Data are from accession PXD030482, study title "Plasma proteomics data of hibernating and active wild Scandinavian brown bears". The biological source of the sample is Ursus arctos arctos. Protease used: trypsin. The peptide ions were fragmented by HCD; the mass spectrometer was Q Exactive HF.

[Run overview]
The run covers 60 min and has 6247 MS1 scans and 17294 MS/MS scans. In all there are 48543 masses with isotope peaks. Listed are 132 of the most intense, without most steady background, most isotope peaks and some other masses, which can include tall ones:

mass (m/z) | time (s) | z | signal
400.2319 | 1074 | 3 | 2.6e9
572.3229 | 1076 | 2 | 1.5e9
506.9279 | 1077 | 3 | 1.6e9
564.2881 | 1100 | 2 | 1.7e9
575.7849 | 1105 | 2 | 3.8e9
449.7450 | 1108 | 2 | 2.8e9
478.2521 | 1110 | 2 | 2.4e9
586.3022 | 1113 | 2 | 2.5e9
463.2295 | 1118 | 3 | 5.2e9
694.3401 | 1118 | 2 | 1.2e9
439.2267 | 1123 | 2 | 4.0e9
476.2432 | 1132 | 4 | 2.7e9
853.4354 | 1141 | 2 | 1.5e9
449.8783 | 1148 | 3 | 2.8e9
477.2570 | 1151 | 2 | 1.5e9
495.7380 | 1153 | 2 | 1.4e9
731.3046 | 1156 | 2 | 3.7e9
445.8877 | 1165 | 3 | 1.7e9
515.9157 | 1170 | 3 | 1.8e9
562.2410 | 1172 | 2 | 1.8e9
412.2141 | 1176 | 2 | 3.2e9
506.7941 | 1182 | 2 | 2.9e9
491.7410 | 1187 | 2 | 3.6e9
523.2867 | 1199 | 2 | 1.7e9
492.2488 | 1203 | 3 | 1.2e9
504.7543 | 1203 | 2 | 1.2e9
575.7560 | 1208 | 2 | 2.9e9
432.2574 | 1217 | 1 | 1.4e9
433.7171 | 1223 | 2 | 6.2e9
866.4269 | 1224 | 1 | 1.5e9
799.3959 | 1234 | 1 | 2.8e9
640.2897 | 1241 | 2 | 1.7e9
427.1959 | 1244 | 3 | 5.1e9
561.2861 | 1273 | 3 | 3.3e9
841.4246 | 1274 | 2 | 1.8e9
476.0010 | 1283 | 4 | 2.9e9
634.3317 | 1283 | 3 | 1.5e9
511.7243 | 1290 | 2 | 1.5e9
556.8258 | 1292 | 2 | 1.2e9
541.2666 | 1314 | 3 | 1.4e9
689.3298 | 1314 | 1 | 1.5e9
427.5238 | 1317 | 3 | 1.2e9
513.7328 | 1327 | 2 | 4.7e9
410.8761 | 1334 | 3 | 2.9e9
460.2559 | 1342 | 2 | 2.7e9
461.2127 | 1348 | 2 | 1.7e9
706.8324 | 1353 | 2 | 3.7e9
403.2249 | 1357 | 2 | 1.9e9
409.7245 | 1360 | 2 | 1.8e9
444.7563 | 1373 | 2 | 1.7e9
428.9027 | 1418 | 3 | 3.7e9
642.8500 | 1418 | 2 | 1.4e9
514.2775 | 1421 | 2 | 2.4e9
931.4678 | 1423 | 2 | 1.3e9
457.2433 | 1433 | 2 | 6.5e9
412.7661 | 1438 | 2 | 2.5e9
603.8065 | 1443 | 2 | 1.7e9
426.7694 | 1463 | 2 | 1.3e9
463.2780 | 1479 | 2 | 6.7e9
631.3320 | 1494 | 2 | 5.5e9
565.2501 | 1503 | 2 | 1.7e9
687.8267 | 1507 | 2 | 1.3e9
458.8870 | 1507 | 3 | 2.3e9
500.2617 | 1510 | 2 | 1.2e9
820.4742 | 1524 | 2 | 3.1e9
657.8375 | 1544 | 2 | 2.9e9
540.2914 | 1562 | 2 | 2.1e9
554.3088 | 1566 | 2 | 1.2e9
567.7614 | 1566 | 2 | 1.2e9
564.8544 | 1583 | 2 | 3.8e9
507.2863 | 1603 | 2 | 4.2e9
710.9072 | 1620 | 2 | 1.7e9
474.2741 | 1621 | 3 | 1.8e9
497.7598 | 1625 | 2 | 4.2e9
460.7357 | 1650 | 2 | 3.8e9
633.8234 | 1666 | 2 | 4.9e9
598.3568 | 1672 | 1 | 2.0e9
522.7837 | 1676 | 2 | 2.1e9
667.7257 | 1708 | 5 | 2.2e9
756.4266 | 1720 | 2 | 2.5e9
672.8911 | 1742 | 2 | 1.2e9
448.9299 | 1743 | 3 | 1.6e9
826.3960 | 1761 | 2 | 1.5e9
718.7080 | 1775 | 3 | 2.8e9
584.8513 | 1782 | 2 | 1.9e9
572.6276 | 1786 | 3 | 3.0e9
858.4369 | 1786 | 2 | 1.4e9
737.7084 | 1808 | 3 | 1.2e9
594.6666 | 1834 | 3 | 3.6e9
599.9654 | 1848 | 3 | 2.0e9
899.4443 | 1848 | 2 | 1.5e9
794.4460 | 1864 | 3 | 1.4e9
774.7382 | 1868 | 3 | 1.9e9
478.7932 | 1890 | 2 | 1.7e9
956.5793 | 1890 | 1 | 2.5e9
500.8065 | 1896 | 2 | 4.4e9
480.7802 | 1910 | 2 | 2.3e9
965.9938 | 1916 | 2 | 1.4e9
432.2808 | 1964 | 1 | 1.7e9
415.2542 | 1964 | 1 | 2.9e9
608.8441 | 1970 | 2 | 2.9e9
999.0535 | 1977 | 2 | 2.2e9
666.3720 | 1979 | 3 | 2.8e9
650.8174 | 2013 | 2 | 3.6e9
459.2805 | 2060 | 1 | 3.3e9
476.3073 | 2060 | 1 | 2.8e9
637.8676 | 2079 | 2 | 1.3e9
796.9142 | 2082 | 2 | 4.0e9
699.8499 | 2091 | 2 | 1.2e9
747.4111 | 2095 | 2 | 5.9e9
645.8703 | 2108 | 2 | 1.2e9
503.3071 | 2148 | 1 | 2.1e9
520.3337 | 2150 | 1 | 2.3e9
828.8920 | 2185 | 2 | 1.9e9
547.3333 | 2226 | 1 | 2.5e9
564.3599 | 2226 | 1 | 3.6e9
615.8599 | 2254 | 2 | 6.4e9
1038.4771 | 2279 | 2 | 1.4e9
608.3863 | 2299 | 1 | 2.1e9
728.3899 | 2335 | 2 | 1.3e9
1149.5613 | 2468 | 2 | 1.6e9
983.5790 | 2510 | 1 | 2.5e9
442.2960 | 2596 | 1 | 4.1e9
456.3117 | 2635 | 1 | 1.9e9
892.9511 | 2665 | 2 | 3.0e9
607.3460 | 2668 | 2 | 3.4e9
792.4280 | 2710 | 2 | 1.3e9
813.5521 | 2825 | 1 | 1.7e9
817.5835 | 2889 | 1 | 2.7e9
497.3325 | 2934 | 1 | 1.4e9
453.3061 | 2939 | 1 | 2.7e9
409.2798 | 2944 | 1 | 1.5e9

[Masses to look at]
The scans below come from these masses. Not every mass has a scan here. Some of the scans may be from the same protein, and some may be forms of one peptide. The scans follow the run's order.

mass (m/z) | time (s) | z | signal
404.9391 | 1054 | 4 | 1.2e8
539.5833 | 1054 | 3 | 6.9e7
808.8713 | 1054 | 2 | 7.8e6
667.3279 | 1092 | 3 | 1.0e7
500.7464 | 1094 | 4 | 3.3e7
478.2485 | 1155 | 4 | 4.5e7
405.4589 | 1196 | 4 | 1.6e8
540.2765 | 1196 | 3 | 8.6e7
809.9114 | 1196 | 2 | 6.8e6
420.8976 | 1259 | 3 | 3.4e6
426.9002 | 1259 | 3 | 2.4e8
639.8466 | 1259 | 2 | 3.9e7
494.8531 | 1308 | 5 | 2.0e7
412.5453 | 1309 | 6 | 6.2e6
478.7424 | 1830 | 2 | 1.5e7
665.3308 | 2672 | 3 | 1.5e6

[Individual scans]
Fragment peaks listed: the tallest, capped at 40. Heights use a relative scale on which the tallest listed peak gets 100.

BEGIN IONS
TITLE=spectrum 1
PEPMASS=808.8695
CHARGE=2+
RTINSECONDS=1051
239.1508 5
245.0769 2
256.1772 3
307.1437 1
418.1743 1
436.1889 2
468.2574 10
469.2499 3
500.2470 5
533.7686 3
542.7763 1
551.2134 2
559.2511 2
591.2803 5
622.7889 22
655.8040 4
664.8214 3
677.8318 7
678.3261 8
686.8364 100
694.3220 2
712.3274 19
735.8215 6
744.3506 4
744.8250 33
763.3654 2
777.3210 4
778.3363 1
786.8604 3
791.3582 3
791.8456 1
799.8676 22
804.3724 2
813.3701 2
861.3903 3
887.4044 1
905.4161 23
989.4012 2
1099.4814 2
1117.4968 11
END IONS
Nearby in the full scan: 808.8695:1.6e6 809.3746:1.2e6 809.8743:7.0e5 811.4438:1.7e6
Proposed peptide: EDVRPDTPRDEC(cam)K
Certainty: 0.99
Identified fragments:
245.0769: b2
256.1772: internal VR
307.1437: y2
418.1743: y3-H2O
436.1889: y3
468.2574: internal DVRP
500.2470: b4
533.7686: b9²⁺
551.2134: y4
559.2511: y9²⁺
591.2803: b10²⁺
655.8040: b11²⁺
677.8318: y11-H2O²⁺
678.3261: y11-NH3²⁺
686.8364: y11²⁺
694.3220: b6-H2O
712.3274: b6
735.8215: b12²⁺
744.3506: y12²⁺
799.8676: precursor-H2O²⁺
804.3724: y6
813.3701: b7
887.4044: y7-H2O
905.4161: y7
1099.4814: y9-H2O
1117.4968: y9

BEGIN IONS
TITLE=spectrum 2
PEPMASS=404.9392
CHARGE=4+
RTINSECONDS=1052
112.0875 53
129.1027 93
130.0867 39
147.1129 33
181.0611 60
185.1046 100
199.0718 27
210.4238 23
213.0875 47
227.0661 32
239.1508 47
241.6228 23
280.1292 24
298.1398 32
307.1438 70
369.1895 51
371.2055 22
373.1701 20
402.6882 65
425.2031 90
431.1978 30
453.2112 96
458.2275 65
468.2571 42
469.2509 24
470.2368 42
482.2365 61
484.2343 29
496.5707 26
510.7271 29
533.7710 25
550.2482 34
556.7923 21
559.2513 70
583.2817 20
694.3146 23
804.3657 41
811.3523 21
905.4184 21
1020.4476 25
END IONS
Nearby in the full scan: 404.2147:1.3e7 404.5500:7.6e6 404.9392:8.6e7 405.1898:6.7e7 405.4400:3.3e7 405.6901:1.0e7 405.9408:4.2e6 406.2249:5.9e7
Same neutral mass as scan 1, in a different charge state and at about the same time. Shared peaks include that scan's b9²⁺, y2, y6, y7 and y9²⁺.
Proposed peptide: EDVRPDTPRDEC(cam)K
Certainty: 0.99
Identified fragments:
112.0875: imm R-NH3
129.1027: y1-H2O
130.0867: y1-NH3
147.1129: y1
213.0875: internal PD
227.0661: b2-H2O
241.6228: b4-H2O²⁺
307.1438: y2
369.1895: internal RPD
371.2055: internal DVR
373.1701: y9³⁺
402.6882: y6²⁺
425.2031: y10³⁺
453.2112: y7²⁺
458.2275: y11³⁺
468.2571: internal DVRP
470.2368: internal RPDT
482.2365: b4-H2O
496.5707: y12³⁺
510.7271: y8²⁺
533.7710: b9²⁺
550.2482: y9-H2O²⁺
559.2513: y9²⁺
694.3146: b6-H2O
804.3657: y6
905.4184: y7
1020.4476: y8

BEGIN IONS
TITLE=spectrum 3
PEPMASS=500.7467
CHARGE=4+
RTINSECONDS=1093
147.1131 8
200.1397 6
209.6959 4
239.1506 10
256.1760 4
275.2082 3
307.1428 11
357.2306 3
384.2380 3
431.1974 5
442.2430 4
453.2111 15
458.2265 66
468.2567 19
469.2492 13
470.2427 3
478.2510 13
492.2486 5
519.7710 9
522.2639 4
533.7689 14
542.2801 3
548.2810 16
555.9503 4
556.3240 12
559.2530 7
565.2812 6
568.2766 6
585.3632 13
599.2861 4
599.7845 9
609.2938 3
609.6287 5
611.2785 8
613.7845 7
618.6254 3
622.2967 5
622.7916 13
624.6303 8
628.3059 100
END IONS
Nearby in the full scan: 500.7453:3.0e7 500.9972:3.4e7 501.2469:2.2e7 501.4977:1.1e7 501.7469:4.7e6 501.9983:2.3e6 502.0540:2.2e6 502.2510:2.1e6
Relative to scan 2, this peptide measures about 383.23 Da heavier. The peaks in common include scan 2's y1, y2, y7²⁺, y9²⁺ and y11³⁺.
Proposed peptide: NLREDVRPDTPRDEC(cam)K
Certainty: 0.90
Identified fragments:
147.1131: y1
200.1397: a2
256.1760: internal VR
307.1428: y2
384.2380: b3
442.2430: b7²⁺
453.2111: y7²⁺
458.2265: y11³⁺
468.2567: internal DVRP
522.2639: b13³⁺
548.2810: b9²⁺
559.2530: y9²⁺
565.2812: b14³⁺
611.2785: b5-NH3
618.6254: b15³⁺
628.3059: b5

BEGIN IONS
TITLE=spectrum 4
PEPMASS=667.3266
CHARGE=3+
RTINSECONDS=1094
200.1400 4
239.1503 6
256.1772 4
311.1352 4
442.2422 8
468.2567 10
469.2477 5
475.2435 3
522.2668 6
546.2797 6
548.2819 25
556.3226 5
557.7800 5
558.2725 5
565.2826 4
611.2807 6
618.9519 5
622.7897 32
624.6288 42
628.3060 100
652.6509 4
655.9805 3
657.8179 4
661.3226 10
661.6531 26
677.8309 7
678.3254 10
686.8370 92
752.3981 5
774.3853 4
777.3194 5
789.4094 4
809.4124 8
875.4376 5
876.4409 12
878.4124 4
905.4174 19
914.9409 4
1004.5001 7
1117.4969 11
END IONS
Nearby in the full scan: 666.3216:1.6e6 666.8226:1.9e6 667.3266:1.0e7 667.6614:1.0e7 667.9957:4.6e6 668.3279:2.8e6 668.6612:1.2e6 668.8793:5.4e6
The same neutral mass as scan 3, at another charge and at about the same time. The peaks in common include scan 3's b5, b7²⁺ and b9²⁺.
Proposed peptide: NLREDVRPDTPRDEC(cam)K
Certainty: 0.60
Identified fragments:
200.1400: a2
256.1772: internal VR
442.2422: b7²⁺
468.2567: internal DVRP
548.2819: b9²⁺
611.2807: b5-NH3
628.3060: b5
661.3226: precursor-H2O³⁺
661.6531: precursor-NH3³⁺
677.8309: y11-H2O²⁺
678.3254: y11-NH3²⁺
686.8370: y11²⁺
774.3853: b13-NH3²⁺
878.4124: y14-NH3²⁺
905.4174: y7
1117.4969: y9

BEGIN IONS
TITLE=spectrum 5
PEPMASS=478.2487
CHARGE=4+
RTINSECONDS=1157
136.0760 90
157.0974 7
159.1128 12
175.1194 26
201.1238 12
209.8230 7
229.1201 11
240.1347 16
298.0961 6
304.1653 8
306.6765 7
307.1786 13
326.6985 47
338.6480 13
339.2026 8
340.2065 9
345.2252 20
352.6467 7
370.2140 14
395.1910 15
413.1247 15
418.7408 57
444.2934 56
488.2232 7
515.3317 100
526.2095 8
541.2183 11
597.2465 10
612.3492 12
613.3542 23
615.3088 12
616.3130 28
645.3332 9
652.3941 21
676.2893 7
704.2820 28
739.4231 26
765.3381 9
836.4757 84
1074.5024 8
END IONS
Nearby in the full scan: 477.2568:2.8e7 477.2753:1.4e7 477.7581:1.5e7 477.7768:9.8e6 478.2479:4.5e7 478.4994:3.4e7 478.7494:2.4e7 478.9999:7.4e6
Proposed peptide: YKDC(cam)HLASVPSHAVVAR
Certainty: 0.99
Identified fragments:
136.0760: imm Y
175.1194: y1
298.0961: internal C(cam)H
326.6985: y6²⁺
345.2252: y3
352.6467: b5²⁺
370.2140: y7²⁺
413.1247: internal DC(cam)H
418.7408: y8²⁺
444.2934: y4
488.2232: b8²⁺
515.3317: y5
526.2095: internal DC(cam)HL
541.2183: internal KDC(cam)H
652.3941: y6
676.2893: a5
704.2820: b5
739.4231: y7
836.4757: y8
1074.5024: b9

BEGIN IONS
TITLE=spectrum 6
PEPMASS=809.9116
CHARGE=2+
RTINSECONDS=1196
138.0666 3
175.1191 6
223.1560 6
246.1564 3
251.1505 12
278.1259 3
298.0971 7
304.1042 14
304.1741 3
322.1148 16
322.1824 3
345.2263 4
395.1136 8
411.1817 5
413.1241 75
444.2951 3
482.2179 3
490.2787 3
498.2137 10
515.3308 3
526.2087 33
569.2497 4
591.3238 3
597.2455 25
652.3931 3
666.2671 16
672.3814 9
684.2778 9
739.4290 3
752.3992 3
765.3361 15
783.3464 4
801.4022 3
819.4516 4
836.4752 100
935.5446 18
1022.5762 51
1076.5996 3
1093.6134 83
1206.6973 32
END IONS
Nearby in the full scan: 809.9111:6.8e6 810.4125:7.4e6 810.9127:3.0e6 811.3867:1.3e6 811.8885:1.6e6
Against scan 5, this peptide measures about 291.16 Da lighter. Shared peaks include scan 5's y1, y3, y4, y5, y6, y7 and y8. Moved by the same mass: scan 5's b5 to 413.1241 (b3 here), b9 to 783.3464 (b7 here).
Proposed peptide: DC(cam)HLASVPSHAVVAR
Certainty: 0.99
Identified fragments:
175.1191: y1
223.1560: internal HL-CO
246.1564: y2
251.1505: internal HL
298.0971: internal C(cam)H
345.2263: y3
395.1136: b3-H2O
411.1817: internal C(cam)HL
413.1241: b3
444.2951: y4
482.2179: internal C(cam)HLA
498.2137: a4
515.3308: y5
526.2087: b4
569.2497: a5
591.3238: internal PSHAVV
597.2455: b5
652.3931: y6
666.2671: b6-H2O
672.3814: y13²⁺
684.2778: b6
739.4290: y7
752.3992: y14²⁺
765.3361: b7-H2O
783.3464: b7
801.4022: precursor-NH3²⁺
819.4516: y8-NH3
836.4752: y8
935.5446: y9
1022.5762: y10
1093.6134: y11
1206.6973: y12

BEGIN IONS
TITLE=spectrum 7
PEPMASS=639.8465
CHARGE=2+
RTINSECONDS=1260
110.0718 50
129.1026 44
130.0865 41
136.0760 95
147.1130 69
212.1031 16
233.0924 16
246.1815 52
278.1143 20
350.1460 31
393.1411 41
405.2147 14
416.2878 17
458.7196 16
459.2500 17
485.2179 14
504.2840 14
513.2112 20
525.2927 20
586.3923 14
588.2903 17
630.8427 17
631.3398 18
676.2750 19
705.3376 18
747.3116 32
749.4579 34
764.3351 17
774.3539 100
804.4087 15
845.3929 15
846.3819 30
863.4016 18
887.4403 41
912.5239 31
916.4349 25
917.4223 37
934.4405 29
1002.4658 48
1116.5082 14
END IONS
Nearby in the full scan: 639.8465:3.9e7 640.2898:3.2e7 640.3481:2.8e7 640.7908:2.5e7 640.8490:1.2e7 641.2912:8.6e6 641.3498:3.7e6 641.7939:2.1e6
Proposed peptide: QTHYYAVAVVK
Certainty: 0.99
Identified fragments:
110.0718: imm H
129.1026: y1-H2O
130.0865: y1-NH3
136.0760: imm Y
147.1130: y1
212.1031: b2-H2O
246.1815: y2
350.1460: b3-NH3
405.2147: internal YAVA
416.2878: y4
458.7196: b8-H2O²⁺
513.2112: b4-NH3
525.2927: y9²⁺
586.3923: y6
630.8427: precursor-H2O²⁺
631.3398: precursor-NH3²⁺
676.2750: b5-NH3
747.3116: b6-NH3
749.4579: y7
764.3351: b6
845.3929: b7-H2O
846.3819: b7-NH3
863.4016: b7
912.5239: y8
916.4349: b8-H2O
917.4223: b8-NH3
934.4405: b8
Looks chimeric with: YNDLGEEHFR (2+, m/z 640.29): b2 278.1143, b3 393.1411, y3 459.2500, y4 588.2903, y6 774.3539, y7 887.4403, y8 1002.4658, y9 1116.5082

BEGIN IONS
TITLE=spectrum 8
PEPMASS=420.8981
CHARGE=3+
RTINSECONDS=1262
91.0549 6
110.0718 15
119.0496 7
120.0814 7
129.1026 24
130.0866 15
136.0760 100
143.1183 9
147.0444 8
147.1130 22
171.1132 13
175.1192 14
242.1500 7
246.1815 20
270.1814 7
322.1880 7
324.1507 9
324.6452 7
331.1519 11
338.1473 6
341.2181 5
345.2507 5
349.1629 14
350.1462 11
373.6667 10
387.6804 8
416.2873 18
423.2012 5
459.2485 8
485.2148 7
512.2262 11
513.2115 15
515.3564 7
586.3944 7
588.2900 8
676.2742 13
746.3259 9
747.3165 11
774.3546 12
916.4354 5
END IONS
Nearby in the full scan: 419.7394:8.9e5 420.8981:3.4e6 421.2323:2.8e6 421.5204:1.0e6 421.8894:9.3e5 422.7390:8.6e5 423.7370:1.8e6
Against scan 7, the neutral mass is about 18.01 Da lighter. Shared peaks include scan 7's y1, y2, y4 and y6. Shifted by that mass: scan 7's b6 to 746.3259, b8 to 916.4354.
Proposed peptide: QT(-h2o)HYYAVAVVK
Certainty: 0.70
Identified fragments:
110.0718: imm H
129.1026: y1-H2O
130.0866: y1-NH3
136.0760: imm Y
143.1183: internal AV-CO
147.1130: y1
171.1132: internal AV
242.1500: internal AVA
246.1815: y2
270.1814: internal VAV
331.1519: b3-H2O
338.1473: b5²⁺
341.2181: internal AVAV
345.2507: y3
349.1629: b3
373.6667: b6²⁺
416.2873: y4
423.2012: b7²⁺
512.2262: b4
515.3564: y5
586.3944: y6
746.3259: b6
916.4354: b8

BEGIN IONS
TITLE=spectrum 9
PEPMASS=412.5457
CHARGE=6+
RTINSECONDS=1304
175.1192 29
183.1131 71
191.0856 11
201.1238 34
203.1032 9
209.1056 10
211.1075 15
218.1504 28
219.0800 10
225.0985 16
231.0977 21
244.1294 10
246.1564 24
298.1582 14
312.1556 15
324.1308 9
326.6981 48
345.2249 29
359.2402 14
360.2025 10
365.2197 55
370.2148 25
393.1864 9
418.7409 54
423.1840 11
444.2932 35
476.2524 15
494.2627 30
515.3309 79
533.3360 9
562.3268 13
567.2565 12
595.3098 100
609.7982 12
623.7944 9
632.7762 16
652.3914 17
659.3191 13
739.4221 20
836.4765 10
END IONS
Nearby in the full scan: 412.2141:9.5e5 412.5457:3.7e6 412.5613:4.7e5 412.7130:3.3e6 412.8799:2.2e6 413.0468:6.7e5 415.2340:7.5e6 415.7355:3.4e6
Relative to scan 5, this peptide measures about 560.26 Da heavier. Recurring here: that scan's y4, y5, y6, y6²⁺, y7, y7²⁺, y8 and y8²⁺. Shifted by that mass, divided by the ion's charge: scan 5's b5²⁺ to 632.7762 (b10²⁺ here).
Proposed peptide: MSVDKYKDC(cam)HLASVPSHAVVAR
Certainty: 0.90
Identified fragments:
175.1192: y1
191.0856: a2
209.1056: internal HA
219.0800: b2
225.0985: internal SH
244.1294: internal DK
246.1564: y2
326.6981: y6²⁺
345.2249: y3
370.2148: y7²⁺
393.1864: internal PSHA
418.7409: y8²⁺
444.2932: y4
515.3309: y5
632.7762: b10²⁺
652.3914: y6
739.4221: y7
836.4765: y8

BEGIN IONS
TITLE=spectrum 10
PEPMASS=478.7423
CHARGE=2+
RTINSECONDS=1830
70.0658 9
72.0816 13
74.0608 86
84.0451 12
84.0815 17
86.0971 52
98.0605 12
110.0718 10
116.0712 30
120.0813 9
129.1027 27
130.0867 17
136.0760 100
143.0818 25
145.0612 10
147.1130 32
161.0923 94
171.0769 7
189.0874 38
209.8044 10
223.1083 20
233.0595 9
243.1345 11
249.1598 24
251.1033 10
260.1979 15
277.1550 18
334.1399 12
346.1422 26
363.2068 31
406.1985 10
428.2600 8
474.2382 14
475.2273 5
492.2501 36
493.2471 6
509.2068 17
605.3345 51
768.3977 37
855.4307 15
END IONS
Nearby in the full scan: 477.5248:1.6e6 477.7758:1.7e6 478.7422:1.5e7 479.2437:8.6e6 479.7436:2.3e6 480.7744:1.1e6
Proposed peptide: TSYLECIK
Certainty: 0.99
Identified fragments:
74.0608: a1
84.0451: imm E-H2O
84.0815: imm K-NH3
86.0971: imm L/I
129.1027: y1-H2O
130.0867: y1-NH3
136.0760: imm Y
147.1130: y1
161.0923: a2
171.0769: b2-H2O
189.0874: b2
223.1083: internal SY-CO
233.0595: internal EC
243.1345: internal LE
249.1598: internal YL-CO
251.1033: internal SY
260.1979: y2
277.1550: internal YL
334.1399: b3-H2O
346.1422: internal LEC
363.2068: y3
406.1985: internal YLE
474.2382: y4-H2O
475.2273: y4-NH3
492.2501: y4
509.2068: internal YLEC
605.3345: y5
768.3977: y6
855.4307: y7

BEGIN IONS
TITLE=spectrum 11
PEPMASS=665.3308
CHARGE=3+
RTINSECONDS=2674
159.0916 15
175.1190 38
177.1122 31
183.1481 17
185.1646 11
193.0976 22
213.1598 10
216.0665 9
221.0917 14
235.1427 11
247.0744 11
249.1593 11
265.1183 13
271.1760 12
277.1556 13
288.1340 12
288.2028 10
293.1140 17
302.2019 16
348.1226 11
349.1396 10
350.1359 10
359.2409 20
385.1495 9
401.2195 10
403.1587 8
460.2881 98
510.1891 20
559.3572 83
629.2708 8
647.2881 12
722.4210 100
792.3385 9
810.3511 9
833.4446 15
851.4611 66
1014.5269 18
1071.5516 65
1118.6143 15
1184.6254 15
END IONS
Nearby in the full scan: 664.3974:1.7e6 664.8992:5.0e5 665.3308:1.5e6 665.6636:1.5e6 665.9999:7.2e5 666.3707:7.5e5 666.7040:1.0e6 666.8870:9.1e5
Proposed peptide: MDTWLYLGYEYVTALR
Certainty: 0.99
Identified fragments:
159.0916: imm W
175.1190: y1
193.0976: internal GY-CO
221.0917: internal GY
247.0744: b2
249.1593: internal LY-CO
265.1183: internal YE-CO
271.1760: y2-NH3
277.1556: internal LY
288.1340: internal TW
288.2028: y2
293.1140: internal YE
348.1226: b3
350.1359: internal GYE
359.2409: y3
385.1495: internal DTW-H2O
401.2195: internal TWL
403.1587: internal DTW
460.2881: y4
559.3572: y5
629.2708: b5-H2O
647.2881: b5
722.4210: y6
792.3385: b6-H2O
810.3511: b6
833.4446: y7-H2O
851.4611: y7
1014.5269: y8
1071.5516: y9
1184.6254: y10

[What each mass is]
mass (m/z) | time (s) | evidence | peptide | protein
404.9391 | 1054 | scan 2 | EDVRPDTPRDEC(cam)K | Serotransferrin (A0A452RUE7)
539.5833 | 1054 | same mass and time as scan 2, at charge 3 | EDVRPDTPRDEC(cam)K | Serotransferrin (A0A452RUE7)
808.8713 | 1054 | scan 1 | EDVRPDTPRDEC(cam)K | Serotransferrin (A0A452RUE7)
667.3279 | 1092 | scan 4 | NLREDVRPDTPRDEC(cam)K (uncertain) | Serotransferrin (A0A452RUE7), if the peptide is right
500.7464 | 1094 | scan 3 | NLREDVRPDTPRDEC(cam)K | Serotransferrin (A0A452RUE7)
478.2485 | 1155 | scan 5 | YKDC(cam)HLASVPSHAVVAR | Serotransferrin (A0A452RUE7)
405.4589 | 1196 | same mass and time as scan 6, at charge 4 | DC(cam)HLASVPSHAVVAR | Serotransferrin (A0A452RUE7)
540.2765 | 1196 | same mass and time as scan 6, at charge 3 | DC(cam)HLASVPSHAVVAR | Serotransferrin (A0A452RUE7)
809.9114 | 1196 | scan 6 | DC(cam)HLASVPSHAVVAR | Serotransferrin (A0A452RUE7)
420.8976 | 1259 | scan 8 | QT(-h2o)HYYAVAVVK (uncertain) | Serotransferrin (A0A452RUE7), if the peptide is right
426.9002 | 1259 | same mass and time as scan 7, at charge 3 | QTHYYAVAVVK | Serotransferrin (A0A452RUE7)
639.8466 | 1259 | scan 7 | QTHYYAVAVVK | Serotransferrin (A0A452RUE7)
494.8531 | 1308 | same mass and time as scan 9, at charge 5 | MSVDKYKDC(cam)HLASVPSHAVVAR | Serotransferrin (A0A452RUE7)
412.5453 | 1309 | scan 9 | MSVDKYKDC(cam)HLASVPSHAVVAR | Serotransferrin (A0A452RUE7)
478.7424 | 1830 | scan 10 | TSYLECIK | Serotransferrin (A0A452RUE7)
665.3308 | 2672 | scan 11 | MDTWLYLGYEYVTALR | Serotransferrin (A0A452RUE7)

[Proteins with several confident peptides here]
- Scans 1, 2, 3, 5, 6, 7, 9, 10 and 11: 8 peptides of Serotransferrin (TF, A0A452RUE7, Ursus americanus). These scans cover residues 62-69, 111-121, 258-279 and 334-365 of its 709 residues. Scans 4 and 8 may belong here too.